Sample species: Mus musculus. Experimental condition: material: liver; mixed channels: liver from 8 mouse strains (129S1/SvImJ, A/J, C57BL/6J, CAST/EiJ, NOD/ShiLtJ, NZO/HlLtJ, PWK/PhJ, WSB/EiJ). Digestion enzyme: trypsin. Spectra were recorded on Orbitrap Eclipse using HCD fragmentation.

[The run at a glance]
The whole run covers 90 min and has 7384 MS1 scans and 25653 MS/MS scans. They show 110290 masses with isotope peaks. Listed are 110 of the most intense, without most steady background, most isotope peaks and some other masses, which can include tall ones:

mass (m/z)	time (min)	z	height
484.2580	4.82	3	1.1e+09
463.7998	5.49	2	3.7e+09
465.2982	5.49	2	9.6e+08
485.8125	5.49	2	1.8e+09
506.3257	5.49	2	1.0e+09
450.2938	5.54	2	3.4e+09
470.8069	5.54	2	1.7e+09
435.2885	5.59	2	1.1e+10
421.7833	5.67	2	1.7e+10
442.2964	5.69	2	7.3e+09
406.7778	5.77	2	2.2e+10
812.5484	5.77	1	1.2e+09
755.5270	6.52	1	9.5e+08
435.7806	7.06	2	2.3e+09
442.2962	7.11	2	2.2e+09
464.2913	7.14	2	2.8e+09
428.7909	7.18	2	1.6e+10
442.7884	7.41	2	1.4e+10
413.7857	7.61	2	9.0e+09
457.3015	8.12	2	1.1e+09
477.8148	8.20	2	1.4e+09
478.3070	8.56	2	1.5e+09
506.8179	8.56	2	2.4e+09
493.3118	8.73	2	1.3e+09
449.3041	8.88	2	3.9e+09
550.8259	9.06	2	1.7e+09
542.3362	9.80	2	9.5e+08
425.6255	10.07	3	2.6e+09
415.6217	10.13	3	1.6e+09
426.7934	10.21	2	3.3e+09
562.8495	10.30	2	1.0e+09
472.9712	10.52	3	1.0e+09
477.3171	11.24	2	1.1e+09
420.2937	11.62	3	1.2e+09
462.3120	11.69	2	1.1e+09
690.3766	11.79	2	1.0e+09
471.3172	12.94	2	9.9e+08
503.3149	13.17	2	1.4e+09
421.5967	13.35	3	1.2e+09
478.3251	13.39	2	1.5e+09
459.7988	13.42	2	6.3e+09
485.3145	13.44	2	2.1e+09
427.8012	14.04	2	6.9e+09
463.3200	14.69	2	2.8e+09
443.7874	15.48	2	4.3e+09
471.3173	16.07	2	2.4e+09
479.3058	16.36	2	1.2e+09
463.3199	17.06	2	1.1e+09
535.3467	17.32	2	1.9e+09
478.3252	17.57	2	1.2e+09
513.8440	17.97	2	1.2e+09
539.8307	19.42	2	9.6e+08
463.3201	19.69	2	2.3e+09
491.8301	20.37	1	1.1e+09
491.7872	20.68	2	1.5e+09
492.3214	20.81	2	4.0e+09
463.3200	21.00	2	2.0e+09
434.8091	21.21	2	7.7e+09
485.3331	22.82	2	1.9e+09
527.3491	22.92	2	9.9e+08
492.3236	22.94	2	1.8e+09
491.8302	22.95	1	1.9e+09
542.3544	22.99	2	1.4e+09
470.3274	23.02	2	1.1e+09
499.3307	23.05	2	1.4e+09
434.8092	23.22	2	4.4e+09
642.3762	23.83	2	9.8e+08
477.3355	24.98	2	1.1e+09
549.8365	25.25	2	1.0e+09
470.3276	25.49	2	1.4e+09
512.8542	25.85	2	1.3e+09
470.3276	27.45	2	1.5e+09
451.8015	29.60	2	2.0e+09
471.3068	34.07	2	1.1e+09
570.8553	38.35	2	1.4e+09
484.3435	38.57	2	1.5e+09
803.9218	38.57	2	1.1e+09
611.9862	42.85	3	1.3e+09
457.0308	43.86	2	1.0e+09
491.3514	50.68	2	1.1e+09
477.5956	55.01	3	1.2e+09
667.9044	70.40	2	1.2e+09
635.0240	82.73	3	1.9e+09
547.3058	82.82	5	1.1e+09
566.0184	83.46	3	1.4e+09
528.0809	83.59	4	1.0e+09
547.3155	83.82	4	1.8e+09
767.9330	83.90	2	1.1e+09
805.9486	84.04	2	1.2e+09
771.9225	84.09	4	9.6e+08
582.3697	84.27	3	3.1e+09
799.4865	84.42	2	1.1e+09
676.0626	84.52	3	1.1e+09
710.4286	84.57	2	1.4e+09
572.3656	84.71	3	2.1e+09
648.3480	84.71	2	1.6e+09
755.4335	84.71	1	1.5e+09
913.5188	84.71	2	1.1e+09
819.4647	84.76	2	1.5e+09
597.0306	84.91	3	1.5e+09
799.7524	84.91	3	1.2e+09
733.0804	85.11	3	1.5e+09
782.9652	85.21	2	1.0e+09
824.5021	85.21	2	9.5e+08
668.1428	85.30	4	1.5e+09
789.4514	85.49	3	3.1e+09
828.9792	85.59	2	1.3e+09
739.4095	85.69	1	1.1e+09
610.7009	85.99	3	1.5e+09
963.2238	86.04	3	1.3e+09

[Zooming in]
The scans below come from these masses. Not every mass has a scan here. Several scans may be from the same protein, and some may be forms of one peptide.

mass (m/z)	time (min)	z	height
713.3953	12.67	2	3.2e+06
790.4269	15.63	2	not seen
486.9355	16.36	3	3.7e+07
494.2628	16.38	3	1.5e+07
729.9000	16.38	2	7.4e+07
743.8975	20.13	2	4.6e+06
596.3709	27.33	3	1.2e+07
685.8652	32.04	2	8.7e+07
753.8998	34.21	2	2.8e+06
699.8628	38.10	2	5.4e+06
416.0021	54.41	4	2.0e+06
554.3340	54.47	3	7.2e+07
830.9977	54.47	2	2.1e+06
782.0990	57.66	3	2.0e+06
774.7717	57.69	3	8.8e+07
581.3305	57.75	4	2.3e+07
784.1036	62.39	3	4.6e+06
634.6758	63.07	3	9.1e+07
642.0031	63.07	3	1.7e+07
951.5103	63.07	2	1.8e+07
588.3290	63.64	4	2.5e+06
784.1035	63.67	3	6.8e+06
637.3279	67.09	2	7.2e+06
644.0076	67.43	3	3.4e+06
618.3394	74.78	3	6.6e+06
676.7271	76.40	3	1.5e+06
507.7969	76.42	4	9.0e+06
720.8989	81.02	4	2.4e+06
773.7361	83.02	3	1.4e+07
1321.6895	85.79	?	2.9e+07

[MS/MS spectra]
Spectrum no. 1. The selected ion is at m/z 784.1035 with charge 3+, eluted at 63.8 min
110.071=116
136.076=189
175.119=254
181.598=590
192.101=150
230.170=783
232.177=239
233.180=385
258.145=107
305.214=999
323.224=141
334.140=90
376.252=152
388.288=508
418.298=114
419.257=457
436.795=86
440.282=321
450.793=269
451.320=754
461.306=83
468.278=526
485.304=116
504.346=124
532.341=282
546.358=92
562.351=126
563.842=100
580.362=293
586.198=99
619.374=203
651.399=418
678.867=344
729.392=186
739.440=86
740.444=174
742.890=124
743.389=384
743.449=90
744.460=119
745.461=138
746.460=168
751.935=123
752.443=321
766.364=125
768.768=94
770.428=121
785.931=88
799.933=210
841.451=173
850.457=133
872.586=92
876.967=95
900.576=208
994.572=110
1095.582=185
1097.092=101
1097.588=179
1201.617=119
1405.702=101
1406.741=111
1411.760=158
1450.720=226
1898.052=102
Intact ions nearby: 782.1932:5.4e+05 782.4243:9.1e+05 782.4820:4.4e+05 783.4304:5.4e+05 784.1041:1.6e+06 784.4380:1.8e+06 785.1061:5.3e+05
Top candidate: [+304.2071]-YK[+304.2071]PES[+27.9949]DELTAEK[+304.2071]
Probability correct: 90%
Source protein: Protein disulfide-isomerase (P4hb, P09103)
Interpreted peaks: 451.320 y1+, 580.362 y2+, 651.399 y3+, 752.443 y4+, 994.572 y6+, 1450.720 y10+, 468.278 b1+, 900.576 b2+, 450.793 b2++, 563.842 b4++, 678.867 b6++, 743.389 b7++, 799.933 b8++, 850.457 b9++, 562.351 y2-H2O+, 841.451 b9-H2O++, 876.967 b10-H2O++, 440.282 a1+, 872.586 a2+, 586.198 PES[+27.9949]DE internal, 136.076 immonium Y, 305.214 cleaved tag

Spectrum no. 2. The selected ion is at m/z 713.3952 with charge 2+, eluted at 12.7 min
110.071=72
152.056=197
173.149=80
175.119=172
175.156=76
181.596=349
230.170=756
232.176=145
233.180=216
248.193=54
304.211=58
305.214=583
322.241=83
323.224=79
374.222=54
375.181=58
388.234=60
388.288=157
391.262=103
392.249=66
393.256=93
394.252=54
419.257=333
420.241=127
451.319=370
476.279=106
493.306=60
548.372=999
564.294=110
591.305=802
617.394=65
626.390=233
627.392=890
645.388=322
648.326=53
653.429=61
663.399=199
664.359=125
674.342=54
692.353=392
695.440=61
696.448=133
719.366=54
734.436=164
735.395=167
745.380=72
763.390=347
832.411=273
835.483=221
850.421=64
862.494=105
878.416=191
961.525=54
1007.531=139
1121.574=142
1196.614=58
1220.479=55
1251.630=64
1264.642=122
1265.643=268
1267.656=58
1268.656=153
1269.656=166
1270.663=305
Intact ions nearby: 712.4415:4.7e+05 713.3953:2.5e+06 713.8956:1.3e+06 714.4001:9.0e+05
Top candidate: [+304.2071]-NGDTAS[+27.9949]PK[+304.2071]
Probability correct: 90%
Source protein: Protein disulfide-isomerase (P4hb, P09103)
Interpreted peaks: 451.319 y1+, 548.372 y2+, 663.399 y3+, 734.436 y4+, 835.483 y5+, 1007.531 y7+, 419.257 b1+, 476.279 b2+, 591.305 b3+, 692.353 b4+, 763.390 b5+, 878.416 b6+, 645.388 y3-H2O+, 674.342 b4-H2O+, 745.380 b5-H2O+, 391.262 a1+, 664.359 a4+, 735.395 a5+, 850.421 a6+, 305.214 cleaved tag

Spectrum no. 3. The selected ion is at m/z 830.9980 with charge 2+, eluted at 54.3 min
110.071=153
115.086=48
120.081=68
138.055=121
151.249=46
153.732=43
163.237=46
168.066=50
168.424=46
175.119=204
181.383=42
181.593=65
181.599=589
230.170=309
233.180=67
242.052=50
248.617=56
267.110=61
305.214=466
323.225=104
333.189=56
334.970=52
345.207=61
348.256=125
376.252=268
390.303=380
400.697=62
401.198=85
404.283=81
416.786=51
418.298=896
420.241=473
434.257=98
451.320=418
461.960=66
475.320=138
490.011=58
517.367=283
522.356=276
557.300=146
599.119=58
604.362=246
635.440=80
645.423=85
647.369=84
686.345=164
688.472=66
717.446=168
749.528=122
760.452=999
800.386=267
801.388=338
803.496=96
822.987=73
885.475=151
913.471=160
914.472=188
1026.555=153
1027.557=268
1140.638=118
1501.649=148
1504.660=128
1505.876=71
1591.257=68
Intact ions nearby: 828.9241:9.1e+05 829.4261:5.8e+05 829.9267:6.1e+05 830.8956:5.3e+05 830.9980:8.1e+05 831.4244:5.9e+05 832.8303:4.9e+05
Top candidate: [+304.2071]-DHENIIIAK[+304.2071]
Probability correct: 99%
Source protein: Protein disulfide-isomerase (P4hb, P09103)
Interpreted peaks: 451.320 y1+, 522.356 y2+, 635.440 y3+, 420.241 b1+, 557.300 b2+, 686.345 b3+, 800.386 b4+, 400.697 b4++, 913.471 b5+, 1026.555 b6+, 885.475 a5+, 110.071 immonium H, 305.214 cleaved tag

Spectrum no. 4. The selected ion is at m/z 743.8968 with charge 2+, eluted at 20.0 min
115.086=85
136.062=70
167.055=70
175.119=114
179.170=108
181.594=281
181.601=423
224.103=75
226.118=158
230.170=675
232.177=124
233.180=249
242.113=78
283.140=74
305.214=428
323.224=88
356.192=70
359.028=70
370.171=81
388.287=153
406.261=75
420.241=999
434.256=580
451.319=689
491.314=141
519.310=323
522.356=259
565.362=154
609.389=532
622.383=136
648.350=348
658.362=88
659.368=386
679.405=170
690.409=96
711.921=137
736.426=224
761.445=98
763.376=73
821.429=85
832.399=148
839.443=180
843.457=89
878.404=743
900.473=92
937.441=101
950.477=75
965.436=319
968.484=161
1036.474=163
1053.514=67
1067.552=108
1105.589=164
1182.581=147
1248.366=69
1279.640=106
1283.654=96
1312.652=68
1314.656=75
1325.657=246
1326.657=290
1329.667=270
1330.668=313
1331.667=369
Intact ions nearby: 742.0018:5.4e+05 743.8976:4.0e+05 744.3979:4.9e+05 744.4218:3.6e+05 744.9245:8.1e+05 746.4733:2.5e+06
Top candidate: [+304.2071]-DVES[+27.9949]DSAK[+304.2071]
Probability correct: 90%
Source protein: Protein disulfide-isomerase (P4hb, P09103)
Interpreted peaks: 451.319 y1+, 522.356 y2+, 609.389 y3+, 839.443 y5+, 968.484 y6+, 1067.552 y7+, 420.241 b1+, 519.310 b2+, 648.350 b3+, 763.376 b4+, 878.404 b5+, 965.436 b6+, 1036.474 b7+, 821.429 y5-H2O+, 950.477 y6-H2O+, 491.314 a2+, 937.441 a6+, 305.214 cleaved tag

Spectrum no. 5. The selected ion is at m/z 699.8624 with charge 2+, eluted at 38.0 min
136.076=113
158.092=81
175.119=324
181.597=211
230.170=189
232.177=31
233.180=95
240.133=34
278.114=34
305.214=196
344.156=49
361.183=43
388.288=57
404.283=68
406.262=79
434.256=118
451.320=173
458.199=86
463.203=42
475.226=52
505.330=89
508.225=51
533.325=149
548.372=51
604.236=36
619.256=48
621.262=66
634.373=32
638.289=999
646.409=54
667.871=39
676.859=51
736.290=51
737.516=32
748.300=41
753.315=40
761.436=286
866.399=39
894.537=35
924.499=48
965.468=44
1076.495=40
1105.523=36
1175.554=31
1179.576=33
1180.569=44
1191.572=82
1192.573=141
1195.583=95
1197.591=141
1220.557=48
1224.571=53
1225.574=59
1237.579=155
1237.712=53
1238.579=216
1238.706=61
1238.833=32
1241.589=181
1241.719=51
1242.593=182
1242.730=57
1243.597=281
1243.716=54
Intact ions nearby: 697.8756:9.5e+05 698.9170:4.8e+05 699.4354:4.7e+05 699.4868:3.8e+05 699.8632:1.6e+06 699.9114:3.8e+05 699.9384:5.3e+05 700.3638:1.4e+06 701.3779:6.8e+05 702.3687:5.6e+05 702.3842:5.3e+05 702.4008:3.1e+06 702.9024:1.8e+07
Top candidate: [+304.2071]-T[+27.9949]VIDYNGER
Probability correct: 90%
Source protein: Protein disulfide-isomerase (P4hb, P09103)
Interpreted peaks: 175.119 y1+, 361.183 y3+, 475.226 y4+, 638.289 y5+, 753.315 y6+, 866.399 y7+, 965.468 y8+, 434.256 b1+, 533.325 b2+, 646.409 b3+, 761.436 b4+, 924.499 b5+, 158.092 y1-NH3+, 344.156 y3-NH3+, 458.199 y4-NH3+, 621.262 y5-NH3+, 736.290 y6-NH3+, 406.262 a1+, 505.330 a2+, 278.114 YN internal, 136.076 immonium Y, 305.214 cleaved tag

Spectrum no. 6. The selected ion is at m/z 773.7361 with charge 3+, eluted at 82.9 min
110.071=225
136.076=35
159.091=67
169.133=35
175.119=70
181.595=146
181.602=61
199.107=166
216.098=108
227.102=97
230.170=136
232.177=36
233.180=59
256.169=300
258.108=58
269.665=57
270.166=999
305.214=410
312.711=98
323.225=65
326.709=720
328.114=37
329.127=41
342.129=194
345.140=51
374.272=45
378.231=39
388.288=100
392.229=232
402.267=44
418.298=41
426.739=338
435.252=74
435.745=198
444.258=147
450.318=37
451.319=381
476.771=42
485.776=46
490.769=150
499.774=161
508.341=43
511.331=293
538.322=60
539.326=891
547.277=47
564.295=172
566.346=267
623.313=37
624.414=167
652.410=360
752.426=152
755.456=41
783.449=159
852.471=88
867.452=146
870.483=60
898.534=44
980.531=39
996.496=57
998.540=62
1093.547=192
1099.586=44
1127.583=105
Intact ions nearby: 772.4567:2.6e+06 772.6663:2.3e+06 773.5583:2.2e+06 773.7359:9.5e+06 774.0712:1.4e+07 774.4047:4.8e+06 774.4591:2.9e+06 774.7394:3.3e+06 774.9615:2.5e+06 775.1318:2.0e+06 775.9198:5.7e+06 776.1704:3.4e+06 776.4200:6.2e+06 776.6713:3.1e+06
Top candidate: [+304.2071]-PHLMSQEVPEDWDK[+304.2071]
Probability correct: 99%
Source protein: Protein disulfide-isomerase (P4hb, P09103)
Interpreted peaks: 451.319 y1+, 566.346 y2+, 752.426 y3+, 867.452 y4+, 996.496 y5+, 1093.547 y6+, 547.277 y6++, 402.267 b1+, 539.326 b2+, 270.166 b2++, 652.410 b3+, 326.709 b3++, 783.449 b4+, 392.229 b4++, 870.483 b5+, 435.745 b5++, 998.540 b6+, 499.774 b6++, 1127.583 b7+, 564.295 b7++, 852.471 b5-H2O+, 426.739 b5-H2O++, 980.531 b6-H2O+, 490.769 b6-H2O++, 374.272 a1+, 511.331 a2+, 624.414 a3+, 755.456 a4+, 1099.586 a7+, 199.107 PE-CO internal, 216.098 SQ internal, 227.102 PE internal, 258.108 QE internal, 342.129 PED internal, 345.140 SQE internal, 110.071 immonium H, 159.091 immonium W, 305.214 cleaved tag

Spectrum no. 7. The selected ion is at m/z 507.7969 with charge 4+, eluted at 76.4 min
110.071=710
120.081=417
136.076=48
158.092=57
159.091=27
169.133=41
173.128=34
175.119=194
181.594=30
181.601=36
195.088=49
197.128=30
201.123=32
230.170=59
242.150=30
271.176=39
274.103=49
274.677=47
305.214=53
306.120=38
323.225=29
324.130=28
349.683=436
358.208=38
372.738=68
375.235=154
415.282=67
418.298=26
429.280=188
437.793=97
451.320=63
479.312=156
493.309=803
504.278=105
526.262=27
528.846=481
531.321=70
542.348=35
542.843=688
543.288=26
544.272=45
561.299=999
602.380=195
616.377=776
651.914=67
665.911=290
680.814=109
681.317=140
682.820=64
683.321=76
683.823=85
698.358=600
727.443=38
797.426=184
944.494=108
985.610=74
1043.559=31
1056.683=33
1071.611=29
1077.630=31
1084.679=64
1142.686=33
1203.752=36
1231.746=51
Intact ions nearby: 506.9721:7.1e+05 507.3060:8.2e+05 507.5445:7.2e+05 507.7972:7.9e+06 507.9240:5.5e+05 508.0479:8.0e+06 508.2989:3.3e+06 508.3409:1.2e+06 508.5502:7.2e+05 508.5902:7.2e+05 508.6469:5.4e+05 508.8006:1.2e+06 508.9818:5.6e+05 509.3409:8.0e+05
Top candidate: [+304.2071]-SRPVLQVFVHGESLR
Probability correct: 99%
Source protein: Long-chain-fatty-acid--CoA ligase 5 (Acsl5, Q8JZR0)
Interpreted peaks: 175.119 y1+, 375.235 y3+, 504.278 y4+, 561.299 y5+, 698.358 y6+, 349.683 y6++, 797.426 y7+, 944.494 y8+, 1043.559 y9+, 274.677 b2++, 372.738 b4++, 429.280 b5++, 985.610 b6+, 493.309 b6++, 1084.679 b7+, 542.843 b7++, 1231.746 b8+, 616.377 b8++, 665.911 b9++, 158.092 y1-NH3+, 271.176 y2-NH3+, 358.208 y3-NH3+, 543.288 y5-H2O+, 544.272 y5-NH3+, 531.321 b2-NH3+, 727.443 b4-NH3+, 1056.683 a7+, 1203.752 a8+, 169.133 PV-CO internal, 173.128 SL-CO internal, 195.088 HG internal, 197.128 PV internal, 201.123 SL internal, 242.150 LQ internal, 274.103 GES internal, 306.120 HGE-H2O internal, 324.130 HGE internal, 110.071 immonium H, 120.081 immonium F, 305.214 cleaved tag

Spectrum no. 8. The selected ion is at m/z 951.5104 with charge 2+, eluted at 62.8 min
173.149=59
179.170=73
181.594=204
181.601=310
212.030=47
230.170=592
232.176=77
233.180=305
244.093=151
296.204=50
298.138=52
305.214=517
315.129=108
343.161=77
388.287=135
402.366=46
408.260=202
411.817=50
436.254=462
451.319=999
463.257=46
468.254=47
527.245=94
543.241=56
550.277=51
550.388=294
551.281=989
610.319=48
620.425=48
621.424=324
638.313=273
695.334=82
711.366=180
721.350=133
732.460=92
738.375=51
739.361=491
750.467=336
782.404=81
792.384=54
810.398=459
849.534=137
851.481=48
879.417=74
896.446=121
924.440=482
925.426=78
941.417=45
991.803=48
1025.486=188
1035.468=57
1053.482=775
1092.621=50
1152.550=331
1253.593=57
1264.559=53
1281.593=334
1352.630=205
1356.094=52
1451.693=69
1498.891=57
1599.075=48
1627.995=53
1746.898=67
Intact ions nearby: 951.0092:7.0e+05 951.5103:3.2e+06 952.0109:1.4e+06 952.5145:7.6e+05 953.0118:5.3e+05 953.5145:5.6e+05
Top candidate: [+304.2071]-MDSTANEVEAVK[+304.2071]
Probability correct: 99%
Source protein: Protein disulfide-isomerase (P4hb, P09103)
Interpreted peaks: 451.319 y1+, 550.388 y2+, 621.424 y3+, 750.467 y4+, 849.534 y5+, 1092.621 y7+, 436.254 b1+, 551.281 b2+, 638.313 b3+, 739.361 b4+, 810.398 b5+, 924.440 b6+, 1053.482 b7+, 1152.550 b8+, 1281.593 b9+, 1352.630 b10+, 1451.693 b11+, 732.460 y4-H2O+, 721.350 b4-H2O+, 792.384 b5-H2O+, 1035.468 b7-H2O+, 1264.559 b9-NH3+, 408.260 a1+, 610.319 a3+, 711.366 a4+, 782.404 a5+, 896.446 a6+, 1025.486 a7+, 1253.593 a9+, 244.093 NE internal, 315.129 ANE internal, 343.161 NEV internal, 305.214 cleaved tag

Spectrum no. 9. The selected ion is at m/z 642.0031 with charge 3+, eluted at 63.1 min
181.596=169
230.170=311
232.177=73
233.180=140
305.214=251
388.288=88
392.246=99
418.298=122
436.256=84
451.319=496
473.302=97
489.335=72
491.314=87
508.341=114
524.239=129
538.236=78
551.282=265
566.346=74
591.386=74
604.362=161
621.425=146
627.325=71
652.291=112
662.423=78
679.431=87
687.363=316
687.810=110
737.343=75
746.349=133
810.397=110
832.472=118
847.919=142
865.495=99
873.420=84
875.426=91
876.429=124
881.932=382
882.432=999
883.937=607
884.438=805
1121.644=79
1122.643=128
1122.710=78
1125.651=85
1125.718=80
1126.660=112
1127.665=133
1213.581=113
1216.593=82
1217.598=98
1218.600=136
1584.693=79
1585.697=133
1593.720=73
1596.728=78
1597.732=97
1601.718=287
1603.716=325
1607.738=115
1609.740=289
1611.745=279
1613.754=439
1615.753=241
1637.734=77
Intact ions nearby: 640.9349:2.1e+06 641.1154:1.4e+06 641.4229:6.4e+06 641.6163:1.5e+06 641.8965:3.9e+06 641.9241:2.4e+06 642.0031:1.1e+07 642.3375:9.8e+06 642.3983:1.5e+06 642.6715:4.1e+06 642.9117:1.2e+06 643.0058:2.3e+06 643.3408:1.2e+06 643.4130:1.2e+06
Top candidate: [+304.2071]-MDSTANEVEAVK[+304.2071], carrying a sodium ion in place of a proton (+21.982 Da) at an undetermined site
Probability correct: 40%
Also possible: none of these (confidence 60%)
Source protein: Protein disulfide-isomerase (P4hb, P09103), if the peptide is right
Interpreted peaks: 451.319 y1+, 621.425 y3+, 687.363 y10++, 436.256 b1+, 551.282 b2+, 810.397 b5+, 305.214 cleaved tag

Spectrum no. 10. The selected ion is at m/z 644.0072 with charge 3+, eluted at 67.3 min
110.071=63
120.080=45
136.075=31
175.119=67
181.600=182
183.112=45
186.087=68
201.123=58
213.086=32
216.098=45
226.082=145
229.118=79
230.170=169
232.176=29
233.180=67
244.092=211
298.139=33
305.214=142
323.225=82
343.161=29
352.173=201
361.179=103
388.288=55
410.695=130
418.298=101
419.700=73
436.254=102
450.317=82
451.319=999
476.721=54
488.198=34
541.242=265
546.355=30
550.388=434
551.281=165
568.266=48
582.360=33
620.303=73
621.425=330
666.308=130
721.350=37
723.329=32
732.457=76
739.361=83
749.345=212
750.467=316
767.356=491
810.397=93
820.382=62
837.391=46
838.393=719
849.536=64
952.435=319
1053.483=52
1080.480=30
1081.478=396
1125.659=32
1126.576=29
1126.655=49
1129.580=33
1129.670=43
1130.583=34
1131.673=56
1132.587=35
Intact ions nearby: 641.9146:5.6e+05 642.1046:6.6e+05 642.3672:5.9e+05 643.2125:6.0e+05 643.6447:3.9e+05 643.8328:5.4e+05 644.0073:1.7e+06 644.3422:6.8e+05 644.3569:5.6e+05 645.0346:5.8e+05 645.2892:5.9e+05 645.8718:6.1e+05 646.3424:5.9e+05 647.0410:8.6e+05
Against scan 8, this peptide measures about 27.99 Da heavier. Shared peaks include that scan's b1+, b2+, y1+, y2+, y3+, y4+ and y5+. Moved by the same mass: that scan's b3+ to 666.308, b4+ to 767.356, b5+ to 838.393, b6+ to 952.435, b7+ to 1081.478.
Top candidate: [+304.2071]-MDS[+27.9949]TANEVEAVK[+304.2071]
Probability correct: 75%
Also possible: [+304.2071]-MDST[+27.9949]ANEVEAVK[+304.2071] (confidence 15%)
The doubt is over which residue is modified.
Source protein: Protein disulfide-isomerase (P4hb, P09103)
Interpreted peaks under the best match: 451.319 y1+, 550.388 y2+, 621.425 y3+, 750.467 y4+, 849.536 y5+, 436.254 b1+, 551.281 b2+, 666.308 b3+, 767.356 b4+, 838.393 b5+, 952.435 b6+, 1081.478 b7+, 732.457 y4-H2O+, 749.345 b4-H2O+, 820.382 b5-H2O+, 739.361 a4+, 810.397 a5+, 1053.483 a7+, 186.087 AN internal, 201.123 EV-CO internal, 216.098 NE-CO internal, 226.082 NE-H2O internal, 229.118 EV internal, 244.092 NE internal, 343.161 NEV internal, 305.214 cleaved tag

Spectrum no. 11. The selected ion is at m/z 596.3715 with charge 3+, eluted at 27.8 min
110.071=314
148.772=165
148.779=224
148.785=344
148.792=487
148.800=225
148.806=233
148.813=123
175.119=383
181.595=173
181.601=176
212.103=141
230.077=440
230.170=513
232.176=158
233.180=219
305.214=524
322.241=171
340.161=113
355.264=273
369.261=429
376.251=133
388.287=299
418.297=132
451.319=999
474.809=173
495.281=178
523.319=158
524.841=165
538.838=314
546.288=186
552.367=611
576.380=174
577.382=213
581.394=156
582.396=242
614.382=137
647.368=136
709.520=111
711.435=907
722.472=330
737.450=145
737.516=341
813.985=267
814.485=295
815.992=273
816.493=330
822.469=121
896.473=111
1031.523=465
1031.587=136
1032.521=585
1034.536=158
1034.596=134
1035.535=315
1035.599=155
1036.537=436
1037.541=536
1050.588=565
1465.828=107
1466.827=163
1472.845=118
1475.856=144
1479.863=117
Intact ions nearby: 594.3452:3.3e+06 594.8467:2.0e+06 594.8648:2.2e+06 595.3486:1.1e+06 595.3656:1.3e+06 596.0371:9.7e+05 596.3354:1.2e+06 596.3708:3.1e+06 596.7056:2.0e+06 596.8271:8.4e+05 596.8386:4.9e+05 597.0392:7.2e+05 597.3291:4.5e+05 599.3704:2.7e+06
Top candidate: [+304.2071]-K[+304.2071]PNQPYK[+304.2071]
Probability correct: 95%
Source protein: Long-chain-fatty-acid--CoA ligase 5 (Acsl5, Q8JZR0)
Interpreted peaks: 451.319 y1+, 614.382 y2+, 711.435 y3+, 1050.588 y6+, 737.516 b1+, 369.261 b1++, 474.809 b3++, 538.838 b4++, 822.469 y4-NH3+, 709.520 a1+, 340.161 PNQ internal, 305.214 cleaved tag

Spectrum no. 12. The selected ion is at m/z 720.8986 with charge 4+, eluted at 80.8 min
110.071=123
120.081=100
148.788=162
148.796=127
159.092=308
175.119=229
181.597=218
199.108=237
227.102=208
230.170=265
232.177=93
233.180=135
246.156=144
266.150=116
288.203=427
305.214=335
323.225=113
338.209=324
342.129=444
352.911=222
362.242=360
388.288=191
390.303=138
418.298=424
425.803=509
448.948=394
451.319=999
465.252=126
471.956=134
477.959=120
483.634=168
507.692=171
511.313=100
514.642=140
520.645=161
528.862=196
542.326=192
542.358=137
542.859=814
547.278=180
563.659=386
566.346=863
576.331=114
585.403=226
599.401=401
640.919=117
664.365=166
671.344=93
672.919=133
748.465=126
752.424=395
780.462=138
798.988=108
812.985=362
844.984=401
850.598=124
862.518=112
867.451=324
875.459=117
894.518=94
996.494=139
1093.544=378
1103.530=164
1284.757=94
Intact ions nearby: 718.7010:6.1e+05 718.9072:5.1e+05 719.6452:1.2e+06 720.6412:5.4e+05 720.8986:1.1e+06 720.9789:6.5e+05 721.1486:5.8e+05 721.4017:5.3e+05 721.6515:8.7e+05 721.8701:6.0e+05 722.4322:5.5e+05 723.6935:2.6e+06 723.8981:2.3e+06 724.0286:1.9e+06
Against scan 6, the neutral mass is about 561.38 Da heavier. Recurring here: that scan's y1+, y2+, y3+, y4+, y5+, y6+ and y6++. Moved by the same mass, divided by the ion's charge: that scan's b4++ to 672.919 (b6++ here), b6++ to 780.462 (b8++ here), b7++ to 844.984 (b9++ here).
Top candidate: [+304.2071]-IK[+304.2071]PHLM[+15.9949]SQEVPEDWDK[+304.2071]
Probability correct: 99%
Source protein: Protein disulfide-isomerase (P4hb, P09103)
Interpreted peaks: 451.319 y1+, 566.346 y2+, 752.424 y3+, 867.451 y4+, 996.494 y5+, 1093.544 y6+, 547.278 y6++, 418.298 b1+, 850.598 b2+, 425.803 b2++, 542.859 b4++, 362.242 b4+++, 599.401 b5++, 672.919 b6++, 448.948 b6+++, 477.959 b7+++, 780.462 b8++, 520.645 b8+++, 844.984 b9++, 563.659 b9+++, 894.518 b10++, 390.303 a1+, 199.108 PE-CO internal, 227.102 PE internal, 342.129 PED internal, 110.071 immonium H, 159.092 immonium W, 305.214 cleaved tag

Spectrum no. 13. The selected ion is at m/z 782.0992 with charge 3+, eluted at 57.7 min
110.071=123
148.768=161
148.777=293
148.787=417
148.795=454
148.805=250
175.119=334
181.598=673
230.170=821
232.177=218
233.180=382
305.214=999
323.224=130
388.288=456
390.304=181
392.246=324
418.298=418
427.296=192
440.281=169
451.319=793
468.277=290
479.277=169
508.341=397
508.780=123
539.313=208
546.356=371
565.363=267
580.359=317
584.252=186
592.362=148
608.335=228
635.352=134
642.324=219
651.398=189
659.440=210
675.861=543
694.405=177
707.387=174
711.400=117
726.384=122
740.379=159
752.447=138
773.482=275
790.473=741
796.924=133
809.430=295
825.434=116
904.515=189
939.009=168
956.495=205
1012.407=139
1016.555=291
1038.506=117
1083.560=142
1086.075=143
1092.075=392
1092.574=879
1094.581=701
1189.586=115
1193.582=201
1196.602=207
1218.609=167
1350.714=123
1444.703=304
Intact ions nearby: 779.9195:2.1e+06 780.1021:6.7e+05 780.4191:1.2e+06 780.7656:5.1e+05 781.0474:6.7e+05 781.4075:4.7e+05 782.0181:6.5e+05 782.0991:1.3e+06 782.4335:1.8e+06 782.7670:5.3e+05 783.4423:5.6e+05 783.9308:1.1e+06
Relative to scan 1, the neutral mass is about 6.01 Da lighter. Shared peaks include that scan's b1+, y1+, y2+, y3+ and y4+. Moved by the same mass, divided by the ion's charge: scan 1's b7++ to 740.379, b8++ to 796.924, y10+ to 1444.703.
Top candidate: [+304.2071]-YK[+304.2071]PESDELTAEK[+304.2071] + a sodium ion in place of a proton (+21.982 Da) (site open)
Probability correct: 90%
Source protein: Protein disulfide-isomerase (P4hb, P09103)
Interpreted peaks: 451.319 y1+, 580.359 y2+, 651.398 y3+, 752.447 y4+, 1016.555 y6+, 508.780 y6++, 1218.609 y8+, 1444.703 y10+, 939.009 y11++, 468.277 b1+, 740.379 b7++, 796.924 b8++, 440.281 a1+, 305.214 cleaved tag

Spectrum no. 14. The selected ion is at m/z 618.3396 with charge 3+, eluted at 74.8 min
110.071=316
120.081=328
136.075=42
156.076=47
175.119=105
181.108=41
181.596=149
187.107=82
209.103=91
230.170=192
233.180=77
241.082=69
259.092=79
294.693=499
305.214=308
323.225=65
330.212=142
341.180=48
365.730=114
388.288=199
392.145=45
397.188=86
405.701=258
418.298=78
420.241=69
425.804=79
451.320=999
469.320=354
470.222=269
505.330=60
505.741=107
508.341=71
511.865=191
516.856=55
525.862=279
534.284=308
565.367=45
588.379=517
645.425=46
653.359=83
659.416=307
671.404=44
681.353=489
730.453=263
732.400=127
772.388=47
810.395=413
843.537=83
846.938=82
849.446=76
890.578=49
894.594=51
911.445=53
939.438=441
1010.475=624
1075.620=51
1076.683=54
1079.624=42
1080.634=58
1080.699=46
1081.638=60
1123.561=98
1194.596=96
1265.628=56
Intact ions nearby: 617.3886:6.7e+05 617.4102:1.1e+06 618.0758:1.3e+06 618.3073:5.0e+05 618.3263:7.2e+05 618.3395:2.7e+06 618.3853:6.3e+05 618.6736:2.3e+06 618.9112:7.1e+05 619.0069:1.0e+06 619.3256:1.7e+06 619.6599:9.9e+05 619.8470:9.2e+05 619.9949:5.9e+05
Top candidate: [+304.2071]-S[+27.9949]NFEEALAAHK[+304.2071]
Probability correct: 90%
Source protein: Protein disulfide-isomerase (P4hb, P09103)
Interpreted peaks: 451.320 y1+, 588.379 y2+, 294.693 y2++, 659.416 y3+, 330.212 y3++, 730.453 y4+, 365.730 y4++, 843.537 y5+, 420.241 b1+, 534.284 b2+, 681.353 b3+, 810.395 b4+, 939.438 b5+, 1010.475 b6+, 1123.561 b7+, 1194.596 b8+, 1265.628 b9+, 653.359 a3+, 911.445 a5+, 181.108 AH-CO internal, 209.103 AH internal, 241.082 EE-H2O internal, 259.092 EE internal, 110.071 immonium H, 120.081 immonium F, 305.214 cleaved tag

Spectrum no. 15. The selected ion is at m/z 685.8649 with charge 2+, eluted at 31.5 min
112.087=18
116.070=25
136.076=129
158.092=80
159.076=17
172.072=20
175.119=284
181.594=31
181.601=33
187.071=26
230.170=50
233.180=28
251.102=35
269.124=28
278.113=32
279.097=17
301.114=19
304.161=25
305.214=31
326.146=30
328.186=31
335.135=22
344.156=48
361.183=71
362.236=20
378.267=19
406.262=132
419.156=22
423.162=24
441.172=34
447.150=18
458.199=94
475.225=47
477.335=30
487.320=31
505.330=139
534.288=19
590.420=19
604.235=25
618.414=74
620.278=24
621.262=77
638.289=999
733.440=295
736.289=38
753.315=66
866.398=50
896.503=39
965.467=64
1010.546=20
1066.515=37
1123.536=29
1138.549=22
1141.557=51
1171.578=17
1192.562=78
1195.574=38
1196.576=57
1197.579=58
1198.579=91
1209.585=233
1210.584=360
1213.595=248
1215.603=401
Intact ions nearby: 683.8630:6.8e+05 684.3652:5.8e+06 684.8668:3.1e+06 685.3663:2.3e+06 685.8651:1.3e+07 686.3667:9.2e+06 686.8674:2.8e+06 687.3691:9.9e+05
Compared with scan 5, the neutral mass is about 27.99 Da lighter. Recurring here: scan 5's y1+, y3+, y4+, y5+, y6+, y7+ and y8+. Moved by the same mass: that scan's b1+ to 406.262, b2+ to 505.330, b3+ to 618.414, b4+ to 733.440, b5+ to 896.503.
Top candidate: [+304.2071]-TVIDYNGER
Probability correct: 99%
Source protein: Protein disulfide-isomerase (P4hb, P09103)
Interpreted peaks: 175.119 y1+, 304.161 y2+, 361.183 y3+, 475.225 y4+, 638.289 y5+, 753.315 y6+, 866.398 y7+, 965.467 y8+, 406.262 b1+, 505.330 b2+, 618.414 b3+, 733.440 b4+, 896.503 b5+, 1010.546 b6+, 158.092 y1-NH3+, 344.156 y3-NH3+, 458.199 y4-NH3+, 620.278 y5-H2O+, 621.262 y5-NH3+, 736.289 y6-NH3+, 487.320 b2-H2O+, 378.267 a1+, 477.335 a2+, 590.420 a3+, 159.076 GE-CO internal, 172.072 NG internal, 187.071 GE internal, 251.102 DY-CO internal, 278.113 YN internal, 279.097 DY internal, 301.114 NGE internal, 328.186 VID internal, 335.135 YNG internal, 112.087 immonium R-NH3, 136.076 immonium Y, 305.214 cleaved tag

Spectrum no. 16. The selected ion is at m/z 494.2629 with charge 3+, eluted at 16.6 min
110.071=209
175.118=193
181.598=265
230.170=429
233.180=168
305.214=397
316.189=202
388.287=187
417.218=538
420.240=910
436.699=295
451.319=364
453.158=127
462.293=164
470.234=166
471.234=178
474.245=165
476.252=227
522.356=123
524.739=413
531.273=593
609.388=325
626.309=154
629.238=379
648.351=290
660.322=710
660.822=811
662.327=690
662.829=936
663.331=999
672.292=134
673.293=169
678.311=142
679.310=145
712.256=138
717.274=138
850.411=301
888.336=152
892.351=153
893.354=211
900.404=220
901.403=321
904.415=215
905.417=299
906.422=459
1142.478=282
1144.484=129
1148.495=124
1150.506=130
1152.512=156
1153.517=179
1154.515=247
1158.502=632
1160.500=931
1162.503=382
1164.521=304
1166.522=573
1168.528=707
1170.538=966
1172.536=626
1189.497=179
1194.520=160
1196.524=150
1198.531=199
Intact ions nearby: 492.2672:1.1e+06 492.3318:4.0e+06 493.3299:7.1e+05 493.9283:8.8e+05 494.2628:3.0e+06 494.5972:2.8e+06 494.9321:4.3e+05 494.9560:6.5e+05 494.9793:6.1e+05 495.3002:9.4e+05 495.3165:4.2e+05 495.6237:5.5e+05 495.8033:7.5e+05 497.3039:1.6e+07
Top candidate: [+304.2071]-DVESDSAK[+304.2071], carrying a sodium ion in place of a proton (+21.982 Da) at an undetermined site
Probability correct: 40%
Also possible: none of these (confidence 60%)
Source protein: Protein disulfide-isomerase (P4hb, P09103), if the peptide is right
Interpreted peaks: 451.319 y1+, 522.356 y2+, 609.388 y3+, 417.218 y5++, 531.273 y7++, 420.240 b1+, 648.351 b3+, 305.214 cleaved tag

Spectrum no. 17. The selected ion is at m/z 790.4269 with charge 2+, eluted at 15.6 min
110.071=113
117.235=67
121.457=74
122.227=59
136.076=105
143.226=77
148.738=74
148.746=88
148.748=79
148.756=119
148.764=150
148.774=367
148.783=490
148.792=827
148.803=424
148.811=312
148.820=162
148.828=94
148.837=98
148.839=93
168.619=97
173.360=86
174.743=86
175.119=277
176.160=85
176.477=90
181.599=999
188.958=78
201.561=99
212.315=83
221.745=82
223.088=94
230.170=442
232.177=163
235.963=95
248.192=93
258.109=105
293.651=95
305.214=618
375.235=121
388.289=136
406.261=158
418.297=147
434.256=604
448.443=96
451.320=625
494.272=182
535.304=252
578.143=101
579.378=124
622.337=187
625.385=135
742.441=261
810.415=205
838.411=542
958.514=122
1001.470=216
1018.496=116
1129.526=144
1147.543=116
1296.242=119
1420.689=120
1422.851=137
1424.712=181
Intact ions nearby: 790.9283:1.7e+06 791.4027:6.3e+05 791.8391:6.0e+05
Top candidate: [+304.2071]-ETSSEYQK[+304.2071]
Probability correct: 99%
Source protein: Histamine N-methyltransferase (Hnmt, Q91VF2)
Interpreted peaks: 451.320 y1+, 579.378 y2+, 742.441 y3+, 958.514 y5+, 434.256 b1+, 535.304 b2+, 622.337 b3+, 838.411 b5+, 1001.470 b6+, 1129.526 b7+, 406.261 a1+, 810.415 a5+, 136.076 immonium Y, 305.214 cleaved tag

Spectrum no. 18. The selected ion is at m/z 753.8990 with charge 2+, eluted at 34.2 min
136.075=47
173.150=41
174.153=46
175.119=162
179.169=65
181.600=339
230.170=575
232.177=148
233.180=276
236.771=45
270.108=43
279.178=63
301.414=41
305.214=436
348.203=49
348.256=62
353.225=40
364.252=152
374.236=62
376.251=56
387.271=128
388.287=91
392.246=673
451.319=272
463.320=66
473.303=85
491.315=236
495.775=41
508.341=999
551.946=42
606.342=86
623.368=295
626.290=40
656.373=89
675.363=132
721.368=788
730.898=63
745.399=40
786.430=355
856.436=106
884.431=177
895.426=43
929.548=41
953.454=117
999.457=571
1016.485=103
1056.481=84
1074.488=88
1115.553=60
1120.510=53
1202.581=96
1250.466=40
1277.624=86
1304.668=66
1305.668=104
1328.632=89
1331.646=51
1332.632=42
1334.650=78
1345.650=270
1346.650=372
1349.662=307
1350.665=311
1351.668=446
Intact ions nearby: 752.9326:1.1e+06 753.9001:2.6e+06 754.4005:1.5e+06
Top candidate: [+304.2071]-SVS[+27.9949]DYDGK[+304.2071]
Probability correct: 90%
Source protein: Protein disulfide-isomerase (P4hb, P09103)
Interpreted peaks: 451.319 y1+, 508.341 y2+, 623.368 y3+, 786.430 y4+, 1016.485 y6+, 1115.553 y7+, 392.246 b1+, 491.315 b2+, 606.342 b3+, 721.368 b4+, 884.431 b5+, 999.457 b6+, 1056.481 b7+, 473.303 b2-H2O+, 364.252 a1+, 463.320 a2+, 856.436 a5+, 136.075 immonium Y, 305.214 cleaved tag

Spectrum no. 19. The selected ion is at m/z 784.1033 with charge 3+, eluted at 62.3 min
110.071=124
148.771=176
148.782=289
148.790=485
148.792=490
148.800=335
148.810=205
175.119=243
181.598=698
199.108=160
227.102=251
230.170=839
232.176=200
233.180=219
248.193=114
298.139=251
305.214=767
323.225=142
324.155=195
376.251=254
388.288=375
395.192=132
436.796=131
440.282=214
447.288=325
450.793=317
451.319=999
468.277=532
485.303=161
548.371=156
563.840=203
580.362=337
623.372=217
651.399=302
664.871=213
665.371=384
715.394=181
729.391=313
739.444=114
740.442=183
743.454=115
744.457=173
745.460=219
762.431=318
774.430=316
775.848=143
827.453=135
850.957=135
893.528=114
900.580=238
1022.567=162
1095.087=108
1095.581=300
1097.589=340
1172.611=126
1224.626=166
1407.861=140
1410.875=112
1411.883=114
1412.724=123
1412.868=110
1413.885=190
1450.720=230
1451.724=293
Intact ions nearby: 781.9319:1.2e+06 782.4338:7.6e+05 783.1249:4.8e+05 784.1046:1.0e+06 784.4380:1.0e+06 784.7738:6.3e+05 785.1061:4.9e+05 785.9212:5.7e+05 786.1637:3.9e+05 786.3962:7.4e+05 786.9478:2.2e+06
Same precursor as scan 1, but 2 min earlier. A modification may sit on another residue here, which would move the fragments between the two sites. Shared peaks include that scan's b1+, b2+, b2++, b4++, y1+, y2+, y3+ and y10+.
Top candidate: [+304.2071]-YK[+304.2071]PESDELT[+27.9949]AEK[+304.2071]
Probability correct: 90%
Source protein: Protein disulfide-isomerase (P4hb, P09103)
Interpreted peaks: 451.319 y1+, 580.362 y2+, 651.399 y3+, 893.528 y5+, 1022.567 y6+, 1224.626 y8+, 1450.720 y10+, 468.277 b1+, 900.580 b2+, 450.793 b2++, 563.840 b4++, 664.871 b6++, 729.391 b7++, 762.431 y4-H2O+, 440.282 a1+, 305.214 cleaved tag, 1451.724 y10+ M+1

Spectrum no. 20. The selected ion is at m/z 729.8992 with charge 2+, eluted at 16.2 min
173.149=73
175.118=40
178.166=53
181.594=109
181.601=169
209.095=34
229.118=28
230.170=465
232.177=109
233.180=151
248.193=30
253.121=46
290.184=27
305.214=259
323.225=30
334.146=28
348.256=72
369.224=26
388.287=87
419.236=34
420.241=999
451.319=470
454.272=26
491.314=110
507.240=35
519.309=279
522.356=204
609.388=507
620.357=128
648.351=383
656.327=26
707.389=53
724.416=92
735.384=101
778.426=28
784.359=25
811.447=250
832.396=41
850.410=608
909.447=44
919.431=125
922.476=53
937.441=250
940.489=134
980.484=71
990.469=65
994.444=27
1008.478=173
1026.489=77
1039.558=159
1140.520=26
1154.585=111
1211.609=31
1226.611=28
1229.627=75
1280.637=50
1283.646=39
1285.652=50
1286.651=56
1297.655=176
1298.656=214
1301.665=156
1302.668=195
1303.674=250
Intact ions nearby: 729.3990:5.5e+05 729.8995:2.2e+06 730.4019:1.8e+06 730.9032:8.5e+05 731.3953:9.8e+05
Relative to scan 4, the neutral mass is about 28.00 Da lighter. Recurring here: that scan's b1+, b2+, b3+, y1+, y2+ and y3+. Shifted by that mass: scan 4's b4+ to 735.384, b5+ to 850.410, b6+ to 937.441, b7+ to 1008.478, y5+ to 811.447.
Top candidate: [+304.2071]-DVESDSAK[+304.2071]
Probability correct: 99%
Source protein: Protein disulfide-isomerase (P4hb, P09103)
Interpreted peaks: 451.319 y1+, 522.356 y2+, 609.388 y3+, 724.416 y4+, 811.447 y5+, 940.489 y6+, 1039.558 y7+, 420.241 b1+, 519.309 b2+, 648.351 b3+, 735.384 b4+, 850.410 b5+, 937.441 b6+, 1008.478 b7+, 707.389 y4-NH3+, 922.476 y6-H2O+, 832.396 b5-H2O+, 919.431 b6-H2O+, 990.469 b7-H2O+, 491.314 a2+, 620.357 a3+, 909.447 a6+, 980.484 a7+, 229.118 VE internal, 305.214 cleaved tag

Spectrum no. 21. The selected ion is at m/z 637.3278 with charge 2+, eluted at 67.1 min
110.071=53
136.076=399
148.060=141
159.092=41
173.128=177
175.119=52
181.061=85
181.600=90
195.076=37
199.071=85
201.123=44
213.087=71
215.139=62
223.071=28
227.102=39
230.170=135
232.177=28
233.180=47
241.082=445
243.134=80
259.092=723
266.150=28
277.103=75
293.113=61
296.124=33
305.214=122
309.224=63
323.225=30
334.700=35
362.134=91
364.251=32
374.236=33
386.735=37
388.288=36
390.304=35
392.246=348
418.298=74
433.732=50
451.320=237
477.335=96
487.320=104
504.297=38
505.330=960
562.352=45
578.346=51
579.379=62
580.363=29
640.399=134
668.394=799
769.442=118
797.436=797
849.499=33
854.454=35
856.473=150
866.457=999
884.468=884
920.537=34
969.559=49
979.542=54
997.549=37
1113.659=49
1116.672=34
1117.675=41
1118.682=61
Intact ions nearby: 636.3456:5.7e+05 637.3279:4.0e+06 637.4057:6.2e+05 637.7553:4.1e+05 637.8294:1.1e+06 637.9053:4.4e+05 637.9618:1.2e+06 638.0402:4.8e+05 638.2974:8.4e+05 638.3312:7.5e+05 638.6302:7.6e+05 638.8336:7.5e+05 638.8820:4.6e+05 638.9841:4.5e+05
Top candidate: [+304.2071]-SLYESIEE
Probability correct: 99%
Source protein: Long-chain-fatty-acid--CoA ligase 5 (Acsl5, Q8JZR0)
Interpreted peaks: 148.060 y1+, 277.103 y2+, 392.246 b1+, 505.330 b2+, 668.394 b3+, 797.436 b4+, 884.468 b5+, 997.549 b6+, 259.092 y2-H2O+, 487.320 b2-H2O+, 866.457 b5-H2O+, 979.542 b6-H2O+, 364.251 a1+, 477.335 a2+, 640.399 a3+, 769.442 a4+, 856.473 a5+, 969.559 a6+, 173.128 SI-CO internal, 201.123 SI internal, 215.139 IE-CO internal, 243.134 IE internal, 293.113 YE internal, 136.076 immonium Y, 305.214 cleaved tag

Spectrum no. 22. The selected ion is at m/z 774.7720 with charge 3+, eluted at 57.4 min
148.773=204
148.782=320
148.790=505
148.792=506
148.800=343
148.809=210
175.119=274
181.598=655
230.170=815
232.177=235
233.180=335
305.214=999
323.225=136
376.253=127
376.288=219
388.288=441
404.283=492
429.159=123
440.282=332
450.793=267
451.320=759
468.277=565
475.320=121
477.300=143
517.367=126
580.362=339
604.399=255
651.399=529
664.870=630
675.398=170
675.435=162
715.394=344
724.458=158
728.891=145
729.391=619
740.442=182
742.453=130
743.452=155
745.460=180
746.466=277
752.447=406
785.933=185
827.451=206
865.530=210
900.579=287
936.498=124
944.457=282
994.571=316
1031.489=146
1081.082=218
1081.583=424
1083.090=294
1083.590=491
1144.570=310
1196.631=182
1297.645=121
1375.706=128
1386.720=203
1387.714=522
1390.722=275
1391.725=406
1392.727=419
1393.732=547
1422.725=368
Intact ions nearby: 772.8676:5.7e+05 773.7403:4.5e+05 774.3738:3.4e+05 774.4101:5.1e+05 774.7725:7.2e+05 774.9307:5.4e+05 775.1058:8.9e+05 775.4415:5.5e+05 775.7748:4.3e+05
Compared with scan 13, the neutral mass is about 21.98 Da lighter. The peaks in common include that scan's b1+, y1+, y2+, y3+ and y4+. Moved by the same mass, divided by the ion's charge: scan 13's b7++ to 729.391, b8++ to 785.933, y6+ to 994.571, y8+ to 1196.631, y10+ to 1422.725.
Top candidate: [+304.2071]-YK[+304.2071]PESDELTAEK[+304.2071]
Probability correct: 99%
Source protein: Protein disulfide-isomerase (P4hb, P09103)
Interpreted peaks: 451.320 y1+, 580.362 y2+, 651.399 y3+, 752.447 y4+, 865.530 y5+, 994.571 y6+, 1196.631 y8+, 1422.725 y10+, 468.277 b1+, 900.579 b2+, 450.793 b2++, 664.870 b6++, 729.391 b7++, 785.933 b8++, 936.498 b11++, 827.451 b9-H2O++, 440.282 a1+, 429.159 PESD internal, 305.214 cleaved tag

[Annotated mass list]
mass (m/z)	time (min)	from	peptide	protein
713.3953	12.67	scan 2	[+304.2071]-NGDTAS[+27.9949]PK[+304.2071]	P4hb
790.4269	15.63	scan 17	[+304.2071]-ETSSEYQK[+304.2071]	Hnmt
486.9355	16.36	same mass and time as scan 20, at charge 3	[+304.2071]-DVESDSAK[+304.2071]	P4hb
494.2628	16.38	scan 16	[+304.2071]-DVESDSAK[+304.2071] plus a sodium ion in place of a proton (+21.982 Da), site not determined (only a guess)	P4hb, if the peptide is right
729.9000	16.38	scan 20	[+304.2071]-DVESDSAK[+304.2071]	P4hb
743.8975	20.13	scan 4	[+304.2071]-DVES[+27.9949]DSAK[+304.2071]	P4hb
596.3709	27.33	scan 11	[+304.2071]-K[+304.2071]PNQPYK[+304.2071]	Acsl5
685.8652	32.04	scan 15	[+304.2071]-TVIDYNGER	P4hb
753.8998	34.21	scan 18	[+304.2071]-SVS[+27.9949]DYDGK[+304.2071]	P4hb
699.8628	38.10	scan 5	[+304.2071]-T[+27.9949]VIDYNGER	P4hb
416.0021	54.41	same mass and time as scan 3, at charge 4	[+304.2071]-DHENIIIAK[+304.2071]	P4hb
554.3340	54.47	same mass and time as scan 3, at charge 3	[+304.2071]-DHENIIIAK[+304.2071]	P4hb
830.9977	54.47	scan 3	[+304.2071]-DHENIIIAK[+304.2071]	P4hb
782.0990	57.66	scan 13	[+304.2071]-YK[+304.2071]PESDELTAEK[+304.2071] + a sodium ion in place of a proton (+21.982 Da) (site open)	P4hb
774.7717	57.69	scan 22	[+304.2071]-YK[+304.2071]PESDELTAEK[+304.2071]	P4hb
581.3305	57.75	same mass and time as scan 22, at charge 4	[+304.2071]-YK[+304.2071]PESDELTAEK[+304.2071]	P4hb
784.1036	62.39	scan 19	[+304.2071]-YK[+304.2071]PESDELT[+27.9949]AEK[+304.2071]	P4hb
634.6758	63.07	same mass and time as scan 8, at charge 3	[+304.2071]-MDSTANEVEAVK[+304.2071]	P4hb
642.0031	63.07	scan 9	[+304.2071]-MDSTANEVEAVK[+304.2071], carrying a sodium ion in place of a proton (+21.982 Da) at an undetermined site (only a guess)	P4hb, if the peptide is right
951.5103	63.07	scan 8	[+304.2071]-MDSTANEVEAVK[+304.2071]	P4hb
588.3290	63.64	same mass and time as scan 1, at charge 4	[+304.2071]-YK[+304.2071]PES[+27.9949]DELTAEK[+304.2071]	P4hb
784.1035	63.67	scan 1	[+304.2071]-YK[+304.2071]PES[+27.9949]DELTAEK[+304.2071]	P4hb
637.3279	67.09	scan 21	[+304.2071]-SLYESIEE	Acsl5
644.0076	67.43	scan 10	[+304.2071]-MDS[+27.9949]TANEVEAVK[+304.2071] (site uncertain)	P4hb
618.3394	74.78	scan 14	[+304.2071]-S[+27.9949]NFEEALAAHK[+304.2071]	P4hb
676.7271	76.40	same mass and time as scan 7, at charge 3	[+304.2071]-SRPVLQVFVHGESLR	Acsl5
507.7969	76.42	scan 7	[+304.2071]-SRPVLQVFVHGESLR	Acsl5
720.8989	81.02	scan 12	[+304.2071]-IK[+304.2071]PHLM[+15.9949]SQEVPEDWDK[+304.2071]	P4hb
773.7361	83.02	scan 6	[+304.2071]-PHLMSQEVPEDWDK[+304.2071]	P4hb
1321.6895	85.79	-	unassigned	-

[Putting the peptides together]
- Scans 1, 2, 3, 4, 5, 6, 8, 10, 12, 13, 14, 15, 18, 19, 20 and 22: 10 peptides of Protein disulfide-isomerase (P4hb, P09103). These scans cover residues 34-44, 109-116, 165-172, 266-273, 329-340, 353-368, 418-438 and 455-463 of its 509 residues. Scans 9 and 16 may belong here too.
- Scans 7, 11 and 21: 3 peptides of Long-chain-fatty-acid--CoA ligase 5 (Acsl5, Q8JZR0). These scans cover residues 98-104, 565-579 and 676-683 of its 683 residues.